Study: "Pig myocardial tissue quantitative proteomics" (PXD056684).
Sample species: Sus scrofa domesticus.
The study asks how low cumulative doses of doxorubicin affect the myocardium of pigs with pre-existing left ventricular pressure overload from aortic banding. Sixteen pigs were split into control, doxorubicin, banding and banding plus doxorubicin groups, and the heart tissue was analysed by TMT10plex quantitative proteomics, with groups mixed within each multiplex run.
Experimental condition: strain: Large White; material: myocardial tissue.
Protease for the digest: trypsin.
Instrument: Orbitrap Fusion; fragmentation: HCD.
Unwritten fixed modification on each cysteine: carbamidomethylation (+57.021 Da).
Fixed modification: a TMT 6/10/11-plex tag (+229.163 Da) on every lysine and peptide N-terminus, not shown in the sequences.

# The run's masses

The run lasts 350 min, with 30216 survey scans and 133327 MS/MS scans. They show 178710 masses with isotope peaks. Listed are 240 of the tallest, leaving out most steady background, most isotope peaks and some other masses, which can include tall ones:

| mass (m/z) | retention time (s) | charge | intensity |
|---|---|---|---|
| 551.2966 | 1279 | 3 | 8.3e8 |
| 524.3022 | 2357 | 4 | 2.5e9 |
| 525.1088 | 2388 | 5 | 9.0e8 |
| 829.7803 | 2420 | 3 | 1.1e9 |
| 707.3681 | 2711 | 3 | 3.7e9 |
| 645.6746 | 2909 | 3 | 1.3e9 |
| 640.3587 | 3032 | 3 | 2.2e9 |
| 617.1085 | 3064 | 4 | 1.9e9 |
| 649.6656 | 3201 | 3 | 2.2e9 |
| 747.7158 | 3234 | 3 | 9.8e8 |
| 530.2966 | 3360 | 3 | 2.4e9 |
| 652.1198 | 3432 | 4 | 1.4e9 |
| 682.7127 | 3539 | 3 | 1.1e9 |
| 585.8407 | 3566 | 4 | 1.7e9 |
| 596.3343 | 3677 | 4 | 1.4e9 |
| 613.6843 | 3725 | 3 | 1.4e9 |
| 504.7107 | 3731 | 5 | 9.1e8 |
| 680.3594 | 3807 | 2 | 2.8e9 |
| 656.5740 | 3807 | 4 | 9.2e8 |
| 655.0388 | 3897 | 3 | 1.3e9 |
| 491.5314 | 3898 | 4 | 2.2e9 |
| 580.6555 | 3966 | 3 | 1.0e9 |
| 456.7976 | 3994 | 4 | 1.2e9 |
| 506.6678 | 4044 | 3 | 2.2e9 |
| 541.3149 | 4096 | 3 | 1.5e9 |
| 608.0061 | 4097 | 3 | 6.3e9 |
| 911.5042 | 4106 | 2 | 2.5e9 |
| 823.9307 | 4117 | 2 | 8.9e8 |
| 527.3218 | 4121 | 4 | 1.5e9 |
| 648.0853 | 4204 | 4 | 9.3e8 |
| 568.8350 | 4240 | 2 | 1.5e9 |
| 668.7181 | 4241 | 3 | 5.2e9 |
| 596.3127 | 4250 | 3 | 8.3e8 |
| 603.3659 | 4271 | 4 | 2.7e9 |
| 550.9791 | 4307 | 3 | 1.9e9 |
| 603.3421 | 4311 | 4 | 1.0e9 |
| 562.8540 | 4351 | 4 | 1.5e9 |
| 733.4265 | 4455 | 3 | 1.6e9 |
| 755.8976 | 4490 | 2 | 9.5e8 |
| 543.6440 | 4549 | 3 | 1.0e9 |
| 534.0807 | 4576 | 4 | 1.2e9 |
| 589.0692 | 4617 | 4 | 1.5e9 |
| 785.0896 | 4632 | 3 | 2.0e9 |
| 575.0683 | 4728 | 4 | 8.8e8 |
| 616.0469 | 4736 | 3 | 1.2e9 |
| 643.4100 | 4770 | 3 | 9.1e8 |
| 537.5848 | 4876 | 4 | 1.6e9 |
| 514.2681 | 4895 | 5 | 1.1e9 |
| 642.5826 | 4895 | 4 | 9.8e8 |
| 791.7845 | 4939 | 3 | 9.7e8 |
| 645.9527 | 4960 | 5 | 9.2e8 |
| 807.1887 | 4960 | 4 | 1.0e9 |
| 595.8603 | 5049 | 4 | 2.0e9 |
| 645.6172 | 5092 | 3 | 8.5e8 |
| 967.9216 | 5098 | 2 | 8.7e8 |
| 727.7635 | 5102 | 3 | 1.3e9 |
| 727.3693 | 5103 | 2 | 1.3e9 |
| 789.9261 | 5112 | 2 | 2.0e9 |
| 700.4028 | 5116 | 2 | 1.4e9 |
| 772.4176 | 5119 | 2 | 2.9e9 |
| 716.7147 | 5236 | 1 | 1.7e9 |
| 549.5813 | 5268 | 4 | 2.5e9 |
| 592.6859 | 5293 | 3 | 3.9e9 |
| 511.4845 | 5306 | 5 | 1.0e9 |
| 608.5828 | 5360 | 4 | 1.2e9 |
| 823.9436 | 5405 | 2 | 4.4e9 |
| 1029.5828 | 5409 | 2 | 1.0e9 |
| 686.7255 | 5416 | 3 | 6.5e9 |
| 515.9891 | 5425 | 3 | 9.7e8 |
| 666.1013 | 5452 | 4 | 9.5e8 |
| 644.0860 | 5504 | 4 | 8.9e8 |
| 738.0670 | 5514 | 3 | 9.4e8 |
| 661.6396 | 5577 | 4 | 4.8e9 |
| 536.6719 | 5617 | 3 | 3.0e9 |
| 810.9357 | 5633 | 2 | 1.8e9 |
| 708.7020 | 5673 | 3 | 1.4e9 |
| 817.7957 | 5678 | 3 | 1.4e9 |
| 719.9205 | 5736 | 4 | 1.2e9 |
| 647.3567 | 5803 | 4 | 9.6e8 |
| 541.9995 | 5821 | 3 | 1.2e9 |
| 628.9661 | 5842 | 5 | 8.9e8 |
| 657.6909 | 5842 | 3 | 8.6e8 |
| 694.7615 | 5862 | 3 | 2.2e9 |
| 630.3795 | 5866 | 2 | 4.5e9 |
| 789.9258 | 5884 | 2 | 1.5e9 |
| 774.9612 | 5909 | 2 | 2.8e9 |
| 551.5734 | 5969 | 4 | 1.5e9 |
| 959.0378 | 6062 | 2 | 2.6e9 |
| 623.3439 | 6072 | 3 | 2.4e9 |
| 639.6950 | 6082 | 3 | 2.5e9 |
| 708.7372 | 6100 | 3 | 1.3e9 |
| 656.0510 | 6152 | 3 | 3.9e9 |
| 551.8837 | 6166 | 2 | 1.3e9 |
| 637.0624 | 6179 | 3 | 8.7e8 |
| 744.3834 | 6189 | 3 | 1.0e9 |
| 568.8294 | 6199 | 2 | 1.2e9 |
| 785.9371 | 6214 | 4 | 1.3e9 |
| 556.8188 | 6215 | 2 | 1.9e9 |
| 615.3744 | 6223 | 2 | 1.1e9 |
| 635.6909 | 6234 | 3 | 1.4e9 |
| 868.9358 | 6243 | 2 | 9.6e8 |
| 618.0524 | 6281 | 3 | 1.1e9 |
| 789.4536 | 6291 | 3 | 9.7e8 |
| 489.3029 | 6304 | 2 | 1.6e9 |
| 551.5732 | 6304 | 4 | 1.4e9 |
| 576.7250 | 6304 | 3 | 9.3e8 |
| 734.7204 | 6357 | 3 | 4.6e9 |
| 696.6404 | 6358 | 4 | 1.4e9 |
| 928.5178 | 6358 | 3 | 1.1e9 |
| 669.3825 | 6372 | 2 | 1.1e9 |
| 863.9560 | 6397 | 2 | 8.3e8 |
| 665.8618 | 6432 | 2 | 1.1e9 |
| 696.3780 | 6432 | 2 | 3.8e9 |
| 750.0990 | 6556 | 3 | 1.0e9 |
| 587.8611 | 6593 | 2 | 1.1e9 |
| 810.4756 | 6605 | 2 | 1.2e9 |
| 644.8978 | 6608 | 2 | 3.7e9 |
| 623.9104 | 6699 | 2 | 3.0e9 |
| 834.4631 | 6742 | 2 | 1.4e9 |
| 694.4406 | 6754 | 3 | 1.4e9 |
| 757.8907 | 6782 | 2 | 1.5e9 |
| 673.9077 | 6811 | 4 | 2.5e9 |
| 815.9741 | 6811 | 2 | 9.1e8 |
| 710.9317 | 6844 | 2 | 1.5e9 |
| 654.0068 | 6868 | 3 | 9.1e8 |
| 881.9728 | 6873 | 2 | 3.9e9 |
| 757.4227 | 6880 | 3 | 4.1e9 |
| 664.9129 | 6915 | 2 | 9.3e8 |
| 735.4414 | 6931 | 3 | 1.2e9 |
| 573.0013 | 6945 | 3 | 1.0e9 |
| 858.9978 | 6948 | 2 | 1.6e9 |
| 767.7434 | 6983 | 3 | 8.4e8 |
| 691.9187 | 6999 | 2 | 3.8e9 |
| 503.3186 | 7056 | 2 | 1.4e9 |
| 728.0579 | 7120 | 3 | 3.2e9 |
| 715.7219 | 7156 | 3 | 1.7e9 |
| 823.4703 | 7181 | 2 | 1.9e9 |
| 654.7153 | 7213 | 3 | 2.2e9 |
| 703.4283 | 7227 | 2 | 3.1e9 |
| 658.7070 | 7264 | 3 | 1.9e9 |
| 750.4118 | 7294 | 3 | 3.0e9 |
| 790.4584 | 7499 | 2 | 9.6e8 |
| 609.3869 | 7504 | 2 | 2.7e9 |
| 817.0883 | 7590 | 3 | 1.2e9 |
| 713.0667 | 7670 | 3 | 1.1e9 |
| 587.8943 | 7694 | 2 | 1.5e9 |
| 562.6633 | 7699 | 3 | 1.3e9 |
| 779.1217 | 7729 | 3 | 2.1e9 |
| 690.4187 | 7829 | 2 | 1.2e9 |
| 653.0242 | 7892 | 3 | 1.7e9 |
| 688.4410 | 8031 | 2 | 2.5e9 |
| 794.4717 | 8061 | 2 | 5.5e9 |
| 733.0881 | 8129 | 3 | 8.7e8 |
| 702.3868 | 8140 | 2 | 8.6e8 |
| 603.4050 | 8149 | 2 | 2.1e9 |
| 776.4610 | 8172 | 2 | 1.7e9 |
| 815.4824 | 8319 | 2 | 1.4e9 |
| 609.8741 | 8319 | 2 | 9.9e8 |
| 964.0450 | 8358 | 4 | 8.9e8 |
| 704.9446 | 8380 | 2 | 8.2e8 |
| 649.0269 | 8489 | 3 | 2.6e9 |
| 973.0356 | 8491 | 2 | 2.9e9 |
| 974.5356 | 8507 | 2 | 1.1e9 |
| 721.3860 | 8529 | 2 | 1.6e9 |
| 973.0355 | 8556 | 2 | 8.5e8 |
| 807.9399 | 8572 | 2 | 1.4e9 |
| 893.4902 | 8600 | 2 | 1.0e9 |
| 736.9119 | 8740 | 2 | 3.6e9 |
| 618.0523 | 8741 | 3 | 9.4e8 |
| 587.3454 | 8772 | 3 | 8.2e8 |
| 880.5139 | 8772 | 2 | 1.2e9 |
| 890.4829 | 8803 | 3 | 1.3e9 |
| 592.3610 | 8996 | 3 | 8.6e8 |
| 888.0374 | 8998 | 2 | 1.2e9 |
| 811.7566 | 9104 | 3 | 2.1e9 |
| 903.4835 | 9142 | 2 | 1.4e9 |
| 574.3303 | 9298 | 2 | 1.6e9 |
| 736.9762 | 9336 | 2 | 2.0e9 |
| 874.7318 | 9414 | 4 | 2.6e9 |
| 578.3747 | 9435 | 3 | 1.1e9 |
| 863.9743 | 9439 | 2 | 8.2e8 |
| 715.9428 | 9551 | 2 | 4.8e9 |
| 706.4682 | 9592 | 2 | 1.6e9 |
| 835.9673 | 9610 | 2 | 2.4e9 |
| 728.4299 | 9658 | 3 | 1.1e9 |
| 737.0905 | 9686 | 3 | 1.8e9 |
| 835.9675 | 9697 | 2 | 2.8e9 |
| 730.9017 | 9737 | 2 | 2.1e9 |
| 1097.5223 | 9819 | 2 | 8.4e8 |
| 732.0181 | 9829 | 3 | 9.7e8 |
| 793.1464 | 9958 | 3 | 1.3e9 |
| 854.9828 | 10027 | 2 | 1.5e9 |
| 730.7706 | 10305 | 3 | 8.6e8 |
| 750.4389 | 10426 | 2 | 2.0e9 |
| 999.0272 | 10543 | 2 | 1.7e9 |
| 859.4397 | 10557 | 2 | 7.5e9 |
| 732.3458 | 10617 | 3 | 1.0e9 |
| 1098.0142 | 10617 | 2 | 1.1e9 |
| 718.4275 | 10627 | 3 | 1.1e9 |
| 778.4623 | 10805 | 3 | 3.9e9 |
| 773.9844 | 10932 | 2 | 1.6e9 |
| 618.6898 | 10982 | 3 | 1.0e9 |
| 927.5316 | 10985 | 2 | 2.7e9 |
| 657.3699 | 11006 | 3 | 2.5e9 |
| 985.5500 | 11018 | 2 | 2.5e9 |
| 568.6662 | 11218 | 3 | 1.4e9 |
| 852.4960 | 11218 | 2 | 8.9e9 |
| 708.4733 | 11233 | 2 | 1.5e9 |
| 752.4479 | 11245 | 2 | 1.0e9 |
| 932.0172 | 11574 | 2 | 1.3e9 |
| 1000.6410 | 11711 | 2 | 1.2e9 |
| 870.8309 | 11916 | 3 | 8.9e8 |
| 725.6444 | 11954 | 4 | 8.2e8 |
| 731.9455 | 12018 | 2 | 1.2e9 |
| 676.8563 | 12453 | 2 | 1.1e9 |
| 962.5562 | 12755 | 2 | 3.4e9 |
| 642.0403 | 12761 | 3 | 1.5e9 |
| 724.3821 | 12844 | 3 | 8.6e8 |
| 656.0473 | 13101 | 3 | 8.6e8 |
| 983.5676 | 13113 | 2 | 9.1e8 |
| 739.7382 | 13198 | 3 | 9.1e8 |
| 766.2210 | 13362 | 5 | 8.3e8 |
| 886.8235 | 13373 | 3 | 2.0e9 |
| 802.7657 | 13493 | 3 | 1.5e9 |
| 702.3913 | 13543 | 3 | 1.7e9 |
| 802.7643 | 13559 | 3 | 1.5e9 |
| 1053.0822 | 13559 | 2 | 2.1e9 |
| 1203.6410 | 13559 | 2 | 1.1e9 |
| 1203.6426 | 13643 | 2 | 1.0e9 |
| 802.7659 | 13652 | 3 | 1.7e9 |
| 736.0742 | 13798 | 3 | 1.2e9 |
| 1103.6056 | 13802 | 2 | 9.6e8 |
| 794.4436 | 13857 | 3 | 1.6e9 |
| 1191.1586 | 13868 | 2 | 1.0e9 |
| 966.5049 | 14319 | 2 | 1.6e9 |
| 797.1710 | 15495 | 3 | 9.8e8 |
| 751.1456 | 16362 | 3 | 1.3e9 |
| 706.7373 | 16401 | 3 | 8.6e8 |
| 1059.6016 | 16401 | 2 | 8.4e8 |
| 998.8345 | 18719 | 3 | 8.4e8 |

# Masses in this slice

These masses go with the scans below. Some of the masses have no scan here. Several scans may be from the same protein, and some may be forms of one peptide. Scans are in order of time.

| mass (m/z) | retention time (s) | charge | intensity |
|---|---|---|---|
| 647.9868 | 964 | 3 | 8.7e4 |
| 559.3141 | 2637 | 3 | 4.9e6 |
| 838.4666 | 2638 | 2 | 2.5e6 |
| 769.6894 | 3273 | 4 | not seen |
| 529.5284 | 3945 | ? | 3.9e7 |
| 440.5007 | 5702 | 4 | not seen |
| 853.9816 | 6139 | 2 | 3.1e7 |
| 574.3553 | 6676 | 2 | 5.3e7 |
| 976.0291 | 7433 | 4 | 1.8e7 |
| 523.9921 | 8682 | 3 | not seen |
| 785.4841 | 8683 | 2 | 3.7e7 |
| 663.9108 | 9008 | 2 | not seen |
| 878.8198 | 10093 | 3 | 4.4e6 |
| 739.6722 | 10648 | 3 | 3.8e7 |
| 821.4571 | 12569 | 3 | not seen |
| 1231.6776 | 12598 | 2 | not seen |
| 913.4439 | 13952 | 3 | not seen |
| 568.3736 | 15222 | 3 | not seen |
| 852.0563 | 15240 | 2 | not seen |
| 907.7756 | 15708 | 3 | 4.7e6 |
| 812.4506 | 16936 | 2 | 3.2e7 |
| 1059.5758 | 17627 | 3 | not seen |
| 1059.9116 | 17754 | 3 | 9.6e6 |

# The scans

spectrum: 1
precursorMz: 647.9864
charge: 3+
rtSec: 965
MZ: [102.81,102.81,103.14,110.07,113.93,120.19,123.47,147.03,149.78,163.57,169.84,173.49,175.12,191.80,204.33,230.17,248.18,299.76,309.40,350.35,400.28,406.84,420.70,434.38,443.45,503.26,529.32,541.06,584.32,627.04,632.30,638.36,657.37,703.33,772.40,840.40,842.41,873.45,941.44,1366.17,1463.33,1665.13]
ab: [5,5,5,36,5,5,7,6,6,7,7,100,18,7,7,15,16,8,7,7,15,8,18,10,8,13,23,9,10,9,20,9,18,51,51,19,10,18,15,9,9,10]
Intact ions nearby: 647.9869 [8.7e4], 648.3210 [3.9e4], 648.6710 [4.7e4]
Rank 1: GLEQDTQTHAEAQER
Confidence in the match: secure
Peaks accounted for: 772.40 is b5+ | 703.33 is y6+ | 110.07 is imm H | 529.32 is b3+ | 632.30 is y5+ | 840.40 is y7+ | 420.70 is y7++ | 175.12 is y1+ | 873.45 is b6+ | 657.37 is b4+ | 230.17 is whole tag | 400.28 is b2+ | 941.44 is y8+ | 503.26 is y4+

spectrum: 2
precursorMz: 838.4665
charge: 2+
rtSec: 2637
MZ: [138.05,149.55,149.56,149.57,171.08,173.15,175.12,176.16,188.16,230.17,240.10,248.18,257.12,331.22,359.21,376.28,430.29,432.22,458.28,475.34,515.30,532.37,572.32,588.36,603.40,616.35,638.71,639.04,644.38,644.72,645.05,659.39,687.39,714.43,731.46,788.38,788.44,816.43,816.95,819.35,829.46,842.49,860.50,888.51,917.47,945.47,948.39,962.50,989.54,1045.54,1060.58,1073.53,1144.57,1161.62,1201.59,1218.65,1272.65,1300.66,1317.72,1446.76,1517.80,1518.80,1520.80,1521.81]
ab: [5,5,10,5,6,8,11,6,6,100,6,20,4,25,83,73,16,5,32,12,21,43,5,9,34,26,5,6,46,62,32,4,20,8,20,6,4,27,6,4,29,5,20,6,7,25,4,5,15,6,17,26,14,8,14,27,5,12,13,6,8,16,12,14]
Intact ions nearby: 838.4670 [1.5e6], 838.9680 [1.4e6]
Rank 1: EVGTAEEQAGVK
Confidence in the match: secure
Peaks accounted for: 230.17 is whole tag | 359.21 is b1+ | 376.28 is y1+ | 532.37 is y3+ | 603.40 is y4+ | 458.28 is b2+ | 829.46 is precursor-H2O++ | 816.43 is b6+ | 1218.65 is y10+ | 1073.53 is b8+ | 616.35 is b4+ | 331.22 is a1+ | 945.47 is b7+ | 515.30 is b3+ | 687.39 is b5+ | 860.50 is y6+ | 731.46 is y5+ | 1060.58 is y8+ | 430.29 is a2+ | 989.54 is y7+ | 1144.57 is b9+ | 1201.59 is b10+ | 1317.72 is y11+ | 475.34 is y2+ | 1300.66 is b11+ | 588.36 is a4+ | 714.43 is y5-NH3+ | 917.47 is a7+ | 1045.54 is a8+ | 842.49 is y6-H2O+ | 257.12 is internal QAG | 659.39 is a5+

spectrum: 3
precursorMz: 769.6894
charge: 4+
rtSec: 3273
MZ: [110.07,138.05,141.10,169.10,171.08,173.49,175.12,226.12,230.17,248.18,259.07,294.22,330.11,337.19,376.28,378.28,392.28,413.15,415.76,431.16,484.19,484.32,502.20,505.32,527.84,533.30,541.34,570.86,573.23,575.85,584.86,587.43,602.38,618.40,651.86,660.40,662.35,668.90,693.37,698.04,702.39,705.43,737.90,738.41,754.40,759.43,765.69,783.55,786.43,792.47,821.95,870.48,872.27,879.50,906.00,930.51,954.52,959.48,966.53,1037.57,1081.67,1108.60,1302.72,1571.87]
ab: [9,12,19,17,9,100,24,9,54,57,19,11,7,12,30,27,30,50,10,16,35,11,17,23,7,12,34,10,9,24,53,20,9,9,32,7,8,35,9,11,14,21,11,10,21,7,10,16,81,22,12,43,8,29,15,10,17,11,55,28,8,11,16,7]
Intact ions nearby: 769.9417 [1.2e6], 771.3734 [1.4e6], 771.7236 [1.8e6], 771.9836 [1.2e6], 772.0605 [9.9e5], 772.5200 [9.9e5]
Rank 1: KPVPSNSPAPAPATPGKEEGLSTR
Confidence in the match: secure
Peaks accounted for: 786.43 is y13++ | 230.17 is whole tag | 584.86 is b7++ | 870.48 is y15++ | 668.90 is b9++ | 541.34 is b6++ | 651.86 is y10++ | 392.28 is b3++ | 575.85 is b7-H2O++ | 175.12 is y1+ | 792.47 is b12-H2O++ | 587.43 is b1+ | 141.10 is internal PA-CO | 169.10 is internal PA | 954.52 is y17++ | 1302.72 is y10+ | 783.55 is b3+ | 906.00 is y16++ | 702.39 is y11++ | 337.19 is internal PAPA | 533.30 is y5+ | 821.95 is y14++ | 484.32 is b5++ | 294.22 is b1++ | 737.90 is y12++ | 1081.67 is b6+ | 662.35 is y6+ | 660.40 is b9-NH3++ | 1571.87 is y13+

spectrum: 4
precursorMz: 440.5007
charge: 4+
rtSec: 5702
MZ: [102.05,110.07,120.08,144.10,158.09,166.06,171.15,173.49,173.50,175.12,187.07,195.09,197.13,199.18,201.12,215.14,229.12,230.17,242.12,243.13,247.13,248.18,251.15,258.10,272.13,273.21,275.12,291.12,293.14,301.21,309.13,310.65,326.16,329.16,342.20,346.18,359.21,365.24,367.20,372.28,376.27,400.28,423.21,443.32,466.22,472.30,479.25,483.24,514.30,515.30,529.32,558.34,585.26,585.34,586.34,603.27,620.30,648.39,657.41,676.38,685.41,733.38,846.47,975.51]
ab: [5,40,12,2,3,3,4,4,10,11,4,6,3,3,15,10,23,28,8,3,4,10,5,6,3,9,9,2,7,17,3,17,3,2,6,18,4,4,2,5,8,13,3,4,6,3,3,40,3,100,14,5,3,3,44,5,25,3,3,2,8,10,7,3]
Rank 1: AVDAVVELIHHGNR
Confidence in the match: secure
Peaks accounted for: 515.30 is b3+ | 586.34 is b4+ | 483.24 is y4+ | 110.07 is imm H | 230.17 is whole tag | 620.30 is y5+ | 229.12 is internal VE | 346.18 is y3+ | 301.21 is b1+ | 310.65 is y5++ | 201.12 is internal VE-CO | 400.28 is b2+ | 175.12 is y1+ | 733.38 is y6+ | 215.14 is internal EL-CO | 275.12 is internal HH | 273.21 is a1+ | 242.12 is y4++ | 685.41 is b5+ | 846.47 is y7+ | 466.22 is y4-NH3+ | 342.20 is internal VEL | 195.09 is internal HG | 102.05 is imm E | 558.34 is a4+ | 372.28 is a2+ | 603.27 is y5-NH3+ | 251.15 is internal IH | 187.07 is internal DA | 247.13 is internal HH-CO | 479.25 is y8-H2O++ | 657.41 is a5+ | 158.09 is y1-NH3+ | 309.13 is internal HGN | 243.13 is internal EL | 975.51 is y8+ | 272.13 is y2-NH3+ | 367.20 is y6++ | 329.16 is y3-NH3+

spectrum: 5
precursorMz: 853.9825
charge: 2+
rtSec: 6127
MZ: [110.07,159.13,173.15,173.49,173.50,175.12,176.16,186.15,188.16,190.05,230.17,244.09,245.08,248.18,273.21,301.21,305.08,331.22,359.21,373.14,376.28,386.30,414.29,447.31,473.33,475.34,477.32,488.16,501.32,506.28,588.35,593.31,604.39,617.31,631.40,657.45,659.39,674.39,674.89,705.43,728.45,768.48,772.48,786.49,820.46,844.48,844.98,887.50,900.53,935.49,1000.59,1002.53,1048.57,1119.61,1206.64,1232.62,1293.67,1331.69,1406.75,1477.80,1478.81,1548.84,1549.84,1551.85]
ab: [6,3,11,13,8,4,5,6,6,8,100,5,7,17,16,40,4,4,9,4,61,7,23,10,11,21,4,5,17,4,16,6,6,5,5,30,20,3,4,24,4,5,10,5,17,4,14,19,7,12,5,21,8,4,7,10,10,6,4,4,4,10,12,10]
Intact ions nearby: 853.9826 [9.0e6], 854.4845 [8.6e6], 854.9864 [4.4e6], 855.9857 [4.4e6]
Rank 1: ALSSALDDTEVK
Confidence in the match: secure
Peaks accounted for: 230.17 is whole tag | 376.28 is y1+ | 301.21 is b1+ | 705.43 is y4+ | 414.29 is b2+ | 1002.53 is b8+ | 475.34 is y2+ | 659.39 is b5+ | 887.50 is b7+ | 501.32 is b3+ | 820.46 is y5+ | 273.21 is a1+ | 588.35 is b4+ | 844.98 is precursor-H2O++ | 935.49 is y6+ | 473.33 is a3+ | 1232.62 is b10+ | 1293.67 is y10+ | 772.48 is b6+ | 1048.57 is y7+ | 386.30 is a2+ | 1206.64 is y9+ | 604.39 is y3+ | 1331.69 is b11+ | 631.40 is a5+ | 1119.61 is y8+ | 1406.75 is y11+

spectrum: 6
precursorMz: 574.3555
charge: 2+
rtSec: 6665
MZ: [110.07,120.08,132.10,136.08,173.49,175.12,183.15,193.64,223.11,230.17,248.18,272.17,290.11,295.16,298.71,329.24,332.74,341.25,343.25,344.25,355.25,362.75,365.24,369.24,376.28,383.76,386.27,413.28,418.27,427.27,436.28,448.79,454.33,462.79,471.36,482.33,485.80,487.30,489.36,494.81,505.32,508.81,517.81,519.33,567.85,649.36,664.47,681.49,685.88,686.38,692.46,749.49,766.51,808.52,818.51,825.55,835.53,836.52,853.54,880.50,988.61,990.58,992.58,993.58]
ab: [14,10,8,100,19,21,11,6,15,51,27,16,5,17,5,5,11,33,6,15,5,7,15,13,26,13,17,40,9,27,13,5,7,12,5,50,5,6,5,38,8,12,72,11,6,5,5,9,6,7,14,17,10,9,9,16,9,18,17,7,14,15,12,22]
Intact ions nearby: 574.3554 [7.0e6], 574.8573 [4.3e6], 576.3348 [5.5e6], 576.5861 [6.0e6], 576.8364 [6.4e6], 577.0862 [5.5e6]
Rank 1: RLPIGSYI
Confidence in the match: secure
Peaks accounted for: 136.08 is imm Y | 230.17 is whole tag | 482.33 is b2-NH3+ | 427.27 is b6++ | 836.52 is b6-NH3+ | 853.54 is b6+ | 749.49 is b5-NH3+ | 295.16 is y2+ | 386.27 is b1+ | 825.55 is a6+ | 692.46 is b4-NH3+ | 383.76 is b5++ | 508.81 is b7++ | 766.51 is b5+ | 418.27 is b6-H2O++ | 835.53 is b6-H2O+ | 132.10 is y1+ | 355.25 is b4++ | 471.36 is a2+ | 649.36 is y6+

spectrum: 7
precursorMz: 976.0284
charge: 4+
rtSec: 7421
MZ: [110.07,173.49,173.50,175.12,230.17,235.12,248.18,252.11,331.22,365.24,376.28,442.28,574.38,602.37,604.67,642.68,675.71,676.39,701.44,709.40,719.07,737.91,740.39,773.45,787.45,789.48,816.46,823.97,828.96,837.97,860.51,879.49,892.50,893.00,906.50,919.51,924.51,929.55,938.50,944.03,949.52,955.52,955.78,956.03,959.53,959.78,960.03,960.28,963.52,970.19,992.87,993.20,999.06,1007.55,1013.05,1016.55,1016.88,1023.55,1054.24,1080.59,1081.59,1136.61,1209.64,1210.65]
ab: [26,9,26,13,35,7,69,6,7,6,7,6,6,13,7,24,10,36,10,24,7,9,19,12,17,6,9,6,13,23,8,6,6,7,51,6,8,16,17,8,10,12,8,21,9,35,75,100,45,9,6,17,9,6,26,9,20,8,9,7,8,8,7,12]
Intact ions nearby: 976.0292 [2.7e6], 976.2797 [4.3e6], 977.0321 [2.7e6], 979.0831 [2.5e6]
Rank 1: unassigned

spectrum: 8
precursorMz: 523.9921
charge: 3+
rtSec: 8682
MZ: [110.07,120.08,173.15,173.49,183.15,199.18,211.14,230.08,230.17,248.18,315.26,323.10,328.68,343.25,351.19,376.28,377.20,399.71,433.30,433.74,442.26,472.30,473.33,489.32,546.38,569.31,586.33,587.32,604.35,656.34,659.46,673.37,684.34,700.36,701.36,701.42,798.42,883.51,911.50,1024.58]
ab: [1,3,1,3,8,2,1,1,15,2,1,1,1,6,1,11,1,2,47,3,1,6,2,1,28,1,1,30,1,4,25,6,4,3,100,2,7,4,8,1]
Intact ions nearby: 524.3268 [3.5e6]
Rank 1: LEDNPIILGK
Confidence in the match: secure
Peaks accounted for: 701.36 is b4+ | 433.30 is y2+ | 587.32 is b3+ | 546.38 is y3+ | 659.46 is y4+ | 230.17 is whole tag | 376.28 is y1+ | 911.50 is b6+ | 183.15 is internal PI-CO | 798.42 is b5+ | 343.25 is b1+ | 673.37 is a4+ | 472.30 is b2+ | 684.34 is b4-NH3+ | 883.51 is a6+ | 315.26 is a1+ | 230.08 is internal DN | 569.31 is b3-H2O+ | 211.14 is internal PI | 1024.58 is b7+

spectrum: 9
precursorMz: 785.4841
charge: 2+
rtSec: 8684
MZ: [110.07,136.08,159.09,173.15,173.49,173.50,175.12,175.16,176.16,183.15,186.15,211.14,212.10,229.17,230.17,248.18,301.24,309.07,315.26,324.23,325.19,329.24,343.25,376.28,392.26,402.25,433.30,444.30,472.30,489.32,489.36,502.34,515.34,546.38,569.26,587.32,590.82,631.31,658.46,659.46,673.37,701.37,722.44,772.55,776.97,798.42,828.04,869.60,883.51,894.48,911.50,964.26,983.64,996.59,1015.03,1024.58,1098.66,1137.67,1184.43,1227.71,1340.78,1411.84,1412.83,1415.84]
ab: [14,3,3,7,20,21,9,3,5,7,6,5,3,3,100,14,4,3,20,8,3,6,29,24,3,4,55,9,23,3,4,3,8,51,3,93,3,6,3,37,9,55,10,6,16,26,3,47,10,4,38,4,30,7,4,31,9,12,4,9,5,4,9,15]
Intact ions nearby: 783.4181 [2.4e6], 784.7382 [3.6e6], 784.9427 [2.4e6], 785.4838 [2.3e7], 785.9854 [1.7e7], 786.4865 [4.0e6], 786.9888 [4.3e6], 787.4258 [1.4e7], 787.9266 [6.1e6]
Same neutral mass as scan 8, in a different charge state and at about the same time. Recurring here: that scan's b4+, b5+, b6+, b7+, y1+, y2+, y3+ and y4+.
Rank 1: LEDNPIILGK
Confidence in the match: secure
Peaks accounted for: 230.17 is whole tag | 587.32 is b3+ | 701.37 is b4+ | 433.30 is y2+ | 546.38 is y3+ | 869.60 is y6+ | 911.50 is b6+ | 659.46 is y4+ | 1024.58 is b7+ | 983.64 is y7+ | 343.25 is b1+ | 798.42 is b5+ | 376.28 is y1+ | 472.30 is b2+ | 315.26 is a1+ | 776.97 is precursor-NH3++ | 1137.67 is b8+ | 883.51 is a6+ | 1098.66 is y8+ | 1227.71 is y9+ | 673.37 is a4+ | 444.30 is a2+ | 324.23 is internal PII | 183.15 is internal PI-CO | 996.59 is a7+ | 772.55 is y5+ | 211.14 is internal PI | 894.48 is b6-NH3+ | 325.19 is internal NPI | 212.10 is internal NP

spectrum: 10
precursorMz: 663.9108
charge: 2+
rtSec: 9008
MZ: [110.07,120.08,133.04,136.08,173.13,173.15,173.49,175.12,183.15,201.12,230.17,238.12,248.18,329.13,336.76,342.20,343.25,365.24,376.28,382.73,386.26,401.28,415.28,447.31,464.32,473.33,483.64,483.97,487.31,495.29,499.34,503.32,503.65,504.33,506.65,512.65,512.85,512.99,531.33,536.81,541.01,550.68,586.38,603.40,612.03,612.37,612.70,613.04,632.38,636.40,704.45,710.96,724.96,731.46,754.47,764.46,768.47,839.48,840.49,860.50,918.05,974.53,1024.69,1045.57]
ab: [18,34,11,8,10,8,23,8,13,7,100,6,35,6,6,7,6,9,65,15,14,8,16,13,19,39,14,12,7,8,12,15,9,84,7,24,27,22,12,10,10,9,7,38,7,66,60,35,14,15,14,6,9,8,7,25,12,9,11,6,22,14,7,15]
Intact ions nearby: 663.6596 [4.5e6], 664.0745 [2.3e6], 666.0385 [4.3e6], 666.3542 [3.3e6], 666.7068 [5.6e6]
Rank 1: no confident match

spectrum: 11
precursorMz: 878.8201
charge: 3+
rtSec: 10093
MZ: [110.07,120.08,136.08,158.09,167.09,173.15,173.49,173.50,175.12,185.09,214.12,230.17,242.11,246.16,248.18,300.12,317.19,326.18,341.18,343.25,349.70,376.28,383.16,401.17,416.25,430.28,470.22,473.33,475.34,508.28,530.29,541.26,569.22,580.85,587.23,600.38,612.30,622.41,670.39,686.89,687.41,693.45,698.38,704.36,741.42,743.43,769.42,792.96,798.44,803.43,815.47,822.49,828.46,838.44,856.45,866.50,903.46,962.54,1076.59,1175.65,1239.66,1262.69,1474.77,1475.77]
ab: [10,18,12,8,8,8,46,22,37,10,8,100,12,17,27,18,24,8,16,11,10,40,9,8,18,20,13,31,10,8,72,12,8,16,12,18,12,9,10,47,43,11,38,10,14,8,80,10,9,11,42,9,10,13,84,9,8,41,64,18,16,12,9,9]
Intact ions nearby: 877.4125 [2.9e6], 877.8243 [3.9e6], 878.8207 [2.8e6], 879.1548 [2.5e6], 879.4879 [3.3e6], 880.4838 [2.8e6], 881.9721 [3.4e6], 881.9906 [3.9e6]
Rank 1: CQSVVKPDIVFFGENLPAR
Confidence in the match: secure
Peaks accounted for: 230.17 is whole tag | 686.89 is b8++ | 175.12 is y1+ | 120.08 is imm F | 246.16 is y2+ | 580.85 is b6++ | 1262.69 is y11+ | 803.43 is b5+ | 792.96 is b10++ | 704.36 is b4+ | 866.50 is b11++ | 1475.77 is y13+ 13C | 1474.77 is y13+ | 743.43 is b9++ | 326.18 is y3-NH3+ | 903.46 is y8+ | 158.09 is y1-NH3+

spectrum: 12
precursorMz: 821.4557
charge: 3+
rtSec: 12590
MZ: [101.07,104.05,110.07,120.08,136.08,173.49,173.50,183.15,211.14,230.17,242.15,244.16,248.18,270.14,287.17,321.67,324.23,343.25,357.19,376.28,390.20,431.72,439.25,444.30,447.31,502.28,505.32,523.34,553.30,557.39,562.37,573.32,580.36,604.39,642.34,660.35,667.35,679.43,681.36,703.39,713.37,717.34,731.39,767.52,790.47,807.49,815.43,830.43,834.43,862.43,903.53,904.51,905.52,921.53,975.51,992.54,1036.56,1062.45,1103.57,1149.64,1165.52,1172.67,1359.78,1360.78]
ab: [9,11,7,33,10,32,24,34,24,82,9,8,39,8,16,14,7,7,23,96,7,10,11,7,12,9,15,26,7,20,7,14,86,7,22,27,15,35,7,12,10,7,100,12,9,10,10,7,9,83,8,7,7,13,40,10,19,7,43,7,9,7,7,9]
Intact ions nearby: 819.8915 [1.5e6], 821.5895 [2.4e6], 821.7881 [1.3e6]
Rank 1: AGGSASAMLQPLLDNQVGFK
Confidence in the match: secure
Peaks accounted for: 731.39 is b7+ | 376.28 is y1+ | 580.36 is y3+ | 862.43 is b8+ | 230.17 is whole tag | 1103.57 is b10+ | 975.51 is b9+ | 679.43 is y4+ | 183.15 is internal PL-CO | 120.08 is imm F | 660.35 is b6+ | 523.34 is y2+ | 211.14 is internal PL | 642.34 is b6-H2O+ | 1036.56 is y7+ | 573.32 is b5+ | 921.53 is y6+ | 703.39 is a7+ | 439.25 is internal PLLD | 104.05 is imm M | 807.49 is y5+ | 713.37 is b7-H2O+ | 242.15 is internal LQ | 790.47 is y5-NH3+ | 1360.78 is y10+ 13C | 502.28 is b4+ | 101.07 is imm Q | 834.43 is a8+ | 1149.64 is y8+ | 324.23 is internal PLL | 553.30 is internal PLLDN | 681.36 is internal PLLDNQ | 905.52 is y6-NH3+ 13C | 1359.78 is y10+ | 904.51 is y6-NH3+

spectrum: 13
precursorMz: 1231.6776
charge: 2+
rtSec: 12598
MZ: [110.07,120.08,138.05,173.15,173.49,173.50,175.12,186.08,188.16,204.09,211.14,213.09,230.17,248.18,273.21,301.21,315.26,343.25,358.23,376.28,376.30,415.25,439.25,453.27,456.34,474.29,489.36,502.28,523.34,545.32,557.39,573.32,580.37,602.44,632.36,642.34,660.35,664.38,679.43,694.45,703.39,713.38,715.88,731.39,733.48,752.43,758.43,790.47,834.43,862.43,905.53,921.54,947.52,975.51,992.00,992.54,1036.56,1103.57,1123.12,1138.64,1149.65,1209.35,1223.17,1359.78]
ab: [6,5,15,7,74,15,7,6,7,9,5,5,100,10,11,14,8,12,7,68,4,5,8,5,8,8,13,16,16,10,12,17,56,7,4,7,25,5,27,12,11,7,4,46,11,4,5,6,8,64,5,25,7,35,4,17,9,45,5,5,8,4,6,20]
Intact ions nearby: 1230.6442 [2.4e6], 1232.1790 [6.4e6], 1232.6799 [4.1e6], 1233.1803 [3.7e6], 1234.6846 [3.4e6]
Same neutral mass as scan 12, in a different charge state and at about the same time. Shared peaks include scan 12's y1+, y2+, y3+, y4+, y6+, y7+, y8+ and y10+.
Rank 1: AGGSASAMLQPLLDNQVGFK
Confidence in the match: secure
Peaks accounted for: 230.17 is whole tag | 376.28 is y1+ | 862.43 is b8+ | 580.37 is y3+ | 731.39 is b7+ | 1103.57 is b10+ | 975.51 is b9+ | 679.43 is y4+ | 660.35 is b6+ | 921.54 is y6+ | 1359.78 is y10+ | 573.32 is b5+ | 502.28 is b4+ | 523.34 is y2+ | 301.21 is b1+ | 273.21 is a1+ | 703.39 is a7+ | 545.32 is a5+ | 1036.56 is y7+ | 834.43 is a8+ | 474.29 is a4+ | 1149.65 is y8+ | 439.25 is internal PLLD | 947.52 is a9+ | 358.23 is b2+ | 713.38 is b7-H2O+ | 642.34 is b6-H2O+ | 1223.17 is precursor-NH3++ | 790.47 is y5-NH3+ | 120.08 is imm F | 415.25 is b3+ | 211.14 is internal PL | 632.36 is a6+

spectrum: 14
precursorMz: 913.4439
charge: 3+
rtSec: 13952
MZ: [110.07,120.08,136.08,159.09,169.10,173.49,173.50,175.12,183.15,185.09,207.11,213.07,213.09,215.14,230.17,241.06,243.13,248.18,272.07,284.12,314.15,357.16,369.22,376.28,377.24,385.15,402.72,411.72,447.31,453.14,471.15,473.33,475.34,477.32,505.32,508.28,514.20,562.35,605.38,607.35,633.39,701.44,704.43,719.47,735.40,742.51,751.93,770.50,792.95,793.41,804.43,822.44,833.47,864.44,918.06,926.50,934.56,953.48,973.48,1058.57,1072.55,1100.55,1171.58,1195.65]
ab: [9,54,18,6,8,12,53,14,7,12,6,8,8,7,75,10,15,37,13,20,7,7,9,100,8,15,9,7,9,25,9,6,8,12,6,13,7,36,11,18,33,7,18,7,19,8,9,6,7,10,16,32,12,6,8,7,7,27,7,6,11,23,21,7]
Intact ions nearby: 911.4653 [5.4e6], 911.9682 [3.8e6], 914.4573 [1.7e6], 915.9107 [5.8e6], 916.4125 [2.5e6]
Rank 1: FMVQSMFAPADTSDM(+15.99)EAAWK selected as M+1
Confidence in the match: probable
Also possible: FMVQSMFAP(+15.99)ADTSDMEAAWK selected as M+1 (outside chance)
The site of the modification is ambiguous.
Fragments explained for the leading candidate: 376.28 is y1+ | 230.17 is whole tag | 120.08 is imm F | 562.35 is y2+ | 633.39 is y3+ | 822.44 is b5+ | 953.48 is b6+ | 1100.55 is b7+ | 1171.58 is b8+ | 284.12 is internal PAD | 735.40 is b4+ | 704.43 is y4+ | 607.35 is b3+ | 804.43 is b5-H2O+ | 508.28 is b2+ | 833.47 is y5+ | 1072.55 is a7+ | 377.24 is b1+ | 169.10 is internal AP | 159.09 is imm W

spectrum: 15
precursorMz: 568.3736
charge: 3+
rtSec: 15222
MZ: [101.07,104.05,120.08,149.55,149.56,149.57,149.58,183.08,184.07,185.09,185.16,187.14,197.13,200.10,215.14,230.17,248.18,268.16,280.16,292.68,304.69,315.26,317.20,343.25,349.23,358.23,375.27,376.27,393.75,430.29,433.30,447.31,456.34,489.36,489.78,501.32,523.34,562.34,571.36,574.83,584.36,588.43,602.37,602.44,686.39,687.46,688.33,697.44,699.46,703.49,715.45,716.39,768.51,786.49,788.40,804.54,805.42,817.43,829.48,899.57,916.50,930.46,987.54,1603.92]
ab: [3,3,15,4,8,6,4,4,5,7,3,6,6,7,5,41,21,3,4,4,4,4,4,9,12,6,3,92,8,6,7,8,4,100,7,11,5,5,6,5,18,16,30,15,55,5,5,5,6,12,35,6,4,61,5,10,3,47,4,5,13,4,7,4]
Rank 1: SIATLAITTLLK
Confidence in the match: secure
Peaks accounted for: 489.36 is y2+ | 376.27 is y1+ | 786.49 is b6+ | 230.17 is whole tag | 715.45 is b5+ | 602.37 is b4+ | 584.36 is b4-H2O+ | 602.44 is y3+ | 703.49 is y4+ | 501.32 is b3+ | 804.54 is y5+ | 187.14 is internal TL-CO | 197.13 is internal TL-H2O | 430.29 is b2+ | 899.57 is b7+ | 215.14 is internal TL | 687.46 is a5+ | 697.44 is b5-H2O+ | 317.20 is b1+

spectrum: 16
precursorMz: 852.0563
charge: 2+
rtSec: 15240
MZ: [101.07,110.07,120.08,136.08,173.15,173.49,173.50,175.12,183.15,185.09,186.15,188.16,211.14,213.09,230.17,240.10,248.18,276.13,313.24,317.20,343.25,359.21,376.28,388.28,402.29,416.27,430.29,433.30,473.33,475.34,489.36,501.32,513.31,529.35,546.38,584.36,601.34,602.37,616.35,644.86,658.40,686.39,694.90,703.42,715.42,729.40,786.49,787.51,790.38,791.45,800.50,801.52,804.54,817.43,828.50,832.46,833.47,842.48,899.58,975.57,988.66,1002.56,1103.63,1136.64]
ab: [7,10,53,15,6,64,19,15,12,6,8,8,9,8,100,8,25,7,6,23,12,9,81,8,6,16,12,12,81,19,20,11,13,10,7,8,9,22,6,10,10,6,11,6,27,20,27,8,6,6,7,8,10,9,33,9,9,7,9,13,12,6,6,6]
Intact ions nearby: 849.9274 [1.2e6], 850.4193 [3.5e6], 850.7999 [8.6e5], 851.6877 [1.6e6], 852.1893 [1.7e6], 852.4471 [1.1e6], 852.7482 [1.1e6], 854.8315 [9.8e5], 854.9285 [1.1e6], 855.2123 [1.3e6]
Same neutral mass as scan 15, at another charge and at about the same time. Shared peaks include scan 15's b2+, b3+, b4+, b6+, b7+, y1+, y2+ and y5+.
Rank 1: SIATLAITTLLK
Confidence in the match: secure
Peaks accounted for: 230.17 is whole tag | 473.33 is a3+ | 376.28 is y1+ | 786.49 is b6+ | 317.20 is b1+ | 602.37 is b4+ | 489.36 is y2+ | 430.29 is b2+ | 988.66 is y7+ | 501.32 is b3+ | 804.54 is y5+ | 899.58 is b7+ | 584.36 is b4-H2O+ | 787.51 is y5-NH3+ | 402.29 is a2+
Probable co-eluting peptide: SVIEGLFQQGLM(+15.99)GIETEPK (3+), giving 416.27 is b2+ | 529.35 is b3+ | 658.40 is b4+ | 703.42 is y4+ | 715.42 is b5+ | 828.50 is b6+ | 832.46 is y5+ | 975.57 is b7+ | 1002.56 is y7+ | 1103.63 is b8+

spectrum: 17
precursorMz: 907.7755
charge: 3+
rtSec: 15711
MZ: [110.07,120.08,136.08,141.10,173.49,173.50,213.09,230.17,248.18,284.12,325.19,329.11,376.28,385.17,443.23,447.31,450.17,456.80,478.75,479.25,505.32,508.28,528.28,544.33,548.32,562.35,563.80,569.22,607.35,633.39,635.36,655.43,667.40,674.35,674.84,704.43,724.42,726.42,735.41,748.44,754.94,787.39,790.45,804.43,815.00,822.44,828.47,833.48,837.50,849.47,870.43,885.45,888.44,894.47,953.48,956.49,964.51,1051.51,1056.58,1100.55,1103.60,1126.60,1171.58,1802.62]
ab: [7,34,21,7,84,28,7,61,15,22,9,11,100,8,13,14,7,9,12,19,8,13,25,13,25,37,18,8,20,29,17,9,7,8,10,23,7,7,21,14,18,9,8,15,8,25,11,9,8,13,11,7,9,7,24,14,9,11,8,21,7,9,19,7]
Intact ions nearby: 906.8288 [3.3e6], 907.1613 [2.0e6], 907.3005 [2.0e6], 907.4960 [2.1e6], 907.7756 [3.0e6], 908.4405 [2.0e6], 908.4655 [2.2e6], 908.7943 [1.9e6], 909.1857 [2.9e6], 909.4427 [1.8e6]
Rank 1: FMVQSMFAPADTSDMEAAWK
Confidence in the match: secure
Peaks accounted for: 376.28 is y1+ | 230.17 is whole tag | 562.35 is y2+ | 120.08 is imm F | 633.39 is y3+ | 822.44 is b5+ | 953.48 is b6+ | 704.43 is y4+ | 284.12 is internal PAD | 1100.55 is b7+ | 735.41 is b4+ | 607.35 is b3+ | 1171.58 is b8+ | 804.43 is b5-H2O+ | 508.28 is b2+ | 964.51 is y6+ | 385.17 is internal PADT
Probable co-eluting peptide: SINPDEAVAYGAAVQAAILSGDK (3+), giving 544.33 is b3+ | 548.32 is y3+ | 635.36 is y4+ | 748.44 is y5+ | 885.45 is b6+ | 956.49 is b7+ | 1126.60 is b9+

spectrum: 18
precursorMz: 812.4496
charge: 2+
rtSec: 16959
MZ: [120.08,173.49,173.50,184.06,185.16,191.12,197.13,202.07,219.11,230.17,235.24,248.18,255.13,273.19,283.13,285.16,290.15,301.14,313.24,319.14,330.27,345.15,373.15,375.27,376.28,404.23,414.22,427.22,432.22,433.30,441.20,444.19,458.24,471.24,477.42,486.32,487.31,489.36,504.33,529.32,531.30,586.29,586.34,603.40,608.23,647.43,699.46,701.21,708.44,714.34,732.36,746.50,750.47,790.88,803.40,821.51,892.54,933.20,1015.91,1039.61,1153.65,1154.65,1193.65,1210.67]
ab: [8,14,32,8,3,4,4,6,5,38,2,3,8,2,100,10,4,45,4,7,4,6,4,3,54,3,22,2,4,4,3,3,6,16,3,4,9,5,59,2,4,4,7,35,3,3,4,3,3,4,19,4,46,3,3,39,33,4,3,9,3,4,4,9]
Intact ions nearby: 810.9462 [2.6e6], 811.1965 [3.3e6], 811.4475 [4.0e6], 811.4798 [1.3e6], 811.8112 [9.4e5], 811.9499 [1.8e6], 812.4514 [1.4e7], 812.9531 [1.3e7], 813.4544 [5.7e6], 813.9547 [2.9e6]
Rank 1: unidentified

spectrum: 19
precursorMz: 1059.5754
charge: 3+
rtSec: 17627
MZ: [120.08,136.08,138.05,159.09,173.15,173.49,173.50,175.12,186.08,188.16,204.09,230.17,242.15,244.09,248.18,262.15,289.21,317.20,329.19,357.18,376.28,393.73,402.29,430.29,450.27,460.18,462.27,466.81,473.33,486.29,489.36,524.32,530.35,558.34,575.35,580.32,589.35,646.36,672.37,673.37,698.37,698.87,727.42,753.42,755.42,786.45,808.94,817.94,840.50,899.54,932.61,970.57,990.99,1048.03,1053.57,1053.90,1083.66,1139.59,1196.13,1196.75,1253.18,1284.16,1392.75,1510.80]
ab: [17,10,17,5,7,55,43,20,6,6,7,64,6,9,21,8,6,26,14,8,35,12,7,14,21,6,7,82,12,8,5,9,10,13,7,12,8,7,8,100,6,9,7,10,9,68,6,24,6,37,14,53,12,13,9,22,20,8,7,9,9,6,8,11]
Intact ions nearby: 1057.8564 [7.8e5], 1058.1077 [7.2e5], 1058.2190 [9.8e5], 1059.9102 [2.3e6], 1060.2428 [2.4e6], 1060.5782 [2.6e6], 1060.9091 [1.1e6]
Rank 1: KHSTSVSTTGSSNTLEMALSSPRLAR
Confidence in the match: uncertain
Peaks accounted for: 786.45 is y7+ | 230.17 is whole tag | 970.57 is y9+ | 899.54 is y8+ | 1053.90 is precursor-NH3+++ | 450.27 is y8++ | 175.12 is y1+ | 393.73 is y7++ | 1053.57 is precursor-H2O+++ | 672.37 is y12++ | 1139.59 is b18++ | 1196.13 is b19++

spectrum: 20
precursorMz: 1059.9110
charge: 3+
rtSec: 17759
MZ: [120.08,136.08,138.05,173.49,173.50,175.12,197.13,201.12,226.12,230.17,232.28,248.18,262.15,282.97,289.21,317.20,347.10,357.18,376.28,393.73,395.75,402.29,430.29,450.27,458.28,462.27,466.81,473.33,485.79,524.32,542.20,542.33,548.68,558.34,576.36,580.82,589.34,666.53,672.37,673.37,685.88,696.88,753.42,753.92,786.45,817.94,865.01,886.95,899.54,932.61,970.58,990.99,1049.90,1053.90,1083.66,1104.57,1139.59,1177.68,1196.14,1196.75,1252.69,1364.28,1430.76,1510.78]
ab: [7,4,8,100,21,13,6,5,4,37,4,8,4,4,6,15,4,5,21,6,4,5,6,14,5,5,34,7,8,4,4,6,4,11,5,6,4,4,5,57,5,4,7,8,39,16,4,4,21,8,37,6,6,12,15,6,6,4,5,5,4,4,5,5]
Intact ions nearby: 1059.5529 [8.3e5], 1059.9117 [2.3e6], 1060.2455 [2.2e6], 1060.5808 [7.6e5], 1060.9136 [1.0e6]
Rank 1: KHSTSVSTTGSSNTLEMALSSPRLAR selected as M+1
Confidence in the match: uncertain
Peaks accounted for: 786.45 is y7+ | 970.58 is y9+ | 230.17 is whole tag | 899.54 is y8+ | 450.27 is y8++ | 175.12 is y1+ | 1053.90 is precursor-NH3+++ | 485.79 is y9++ | 393.73 is y7++ | 1139.59 is b18++ | 685.88 is b9-NH3++ | 1196.14 is b19++ | 886.95 is y17-NH3++

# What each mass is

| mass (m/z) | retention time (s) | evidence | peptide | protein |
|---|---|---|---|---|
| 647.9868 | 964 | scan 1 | GLEQDTQTHAEAQER | Obscurin (A0A480NF45) |
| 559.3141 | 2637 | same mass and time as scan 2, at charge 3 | EVGTAEEQAGVK | Obscurin (A0A480NF45) |
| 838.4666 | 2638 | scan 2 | EVGTAEEQAGVK | Obscurin (A0A480NF45) |
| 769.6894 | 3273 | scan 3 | KPVPSNSPAPAPATPGKEEGLSTR | a variant or close relative of VAPB |
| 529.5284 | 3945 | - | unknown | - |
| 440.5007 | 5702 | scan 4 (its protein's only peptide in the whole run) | AVDAVVELIHHGNR | CARS2 (rests on one peptide) |
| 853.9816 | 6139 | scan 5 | ALSSALDDTEVK | VAPB |
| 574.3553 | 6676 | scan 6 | RLPIGSYI | OGN |
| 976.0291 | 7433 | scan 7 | unknown | - |
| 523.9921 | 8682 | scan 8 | LEDNPIILGK | OGN |
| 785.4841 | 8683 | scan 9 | LEDNPIILGK | OGN |
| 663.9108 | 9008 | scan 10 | unknown | - |
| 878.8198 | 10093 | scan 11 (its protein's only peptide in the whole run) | CQSVVKPDIVFFGENLPAR | NAD-dependent protein deacetylase sirtuin-2 (A0A8D1K0T3) (rests on one peptide) |
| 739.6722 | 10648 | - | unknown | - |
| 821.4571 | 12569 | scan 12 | AGGSASAMLQPLLDNQVGFK | Proteasome subunit beta (A0A480LMY7) |
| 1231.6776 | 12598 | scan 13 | AGGSASAMLQPLLDNQVGFK | Proteasome subunit beta (A0A480LMY7) |
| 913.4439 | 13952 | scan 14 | FMVQSMFAPADTSDM(+15.99)EAAWK selected as M+1 (site uncertain) | VAPB |
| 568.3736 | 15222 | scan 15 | SIATLAITTLLK | Coatomer subunit gamma (A0A8D0RMQ5) |
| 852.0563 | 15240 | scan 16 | SIATLAITTLLK | Coatomer subunit gamma (A0A8D0RMQ5) |
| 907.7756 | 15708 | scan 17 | FMVQSMFAPADTSDMEAAWK | VAPB |
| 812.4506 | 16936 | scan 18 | unknown | - |
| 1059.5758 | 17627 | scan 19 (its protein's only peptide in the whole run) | KHSTSVSTTGSSNTLEMALSSPRLAR (uncertain) | Tripartite motif containing 66 (A0A8D1HX52), if the peptide is right (rests on one peptide) |
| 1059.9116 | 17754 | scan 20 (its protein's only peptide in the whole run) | KHSTSVSTTGSSNTLEMALSSPRLAR selected as M+1 (uncertain) | Tripartite motif containing 66 (A0A8D1HX52), if the peptide is right (rests on one peptide) |

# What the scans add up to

- Scans 1 and 2: 2 peptides of Obscurin (A0A480NF45). These scans cover residues 4273-4284 and 5111-5125 of its 6772 residues.
- Scans 3, 5, 14 and 17: 3 peptides of Vesicle-associated membrane protein-associated protein B (VAPB, A5GFS8) or of its close relatives.
- Scans 6, 8 and 9: 2 peptides of Mimecan (OGN, A0A8D0X3E2). These scans cover residues 272-281 and 291-298 of its 298 residues.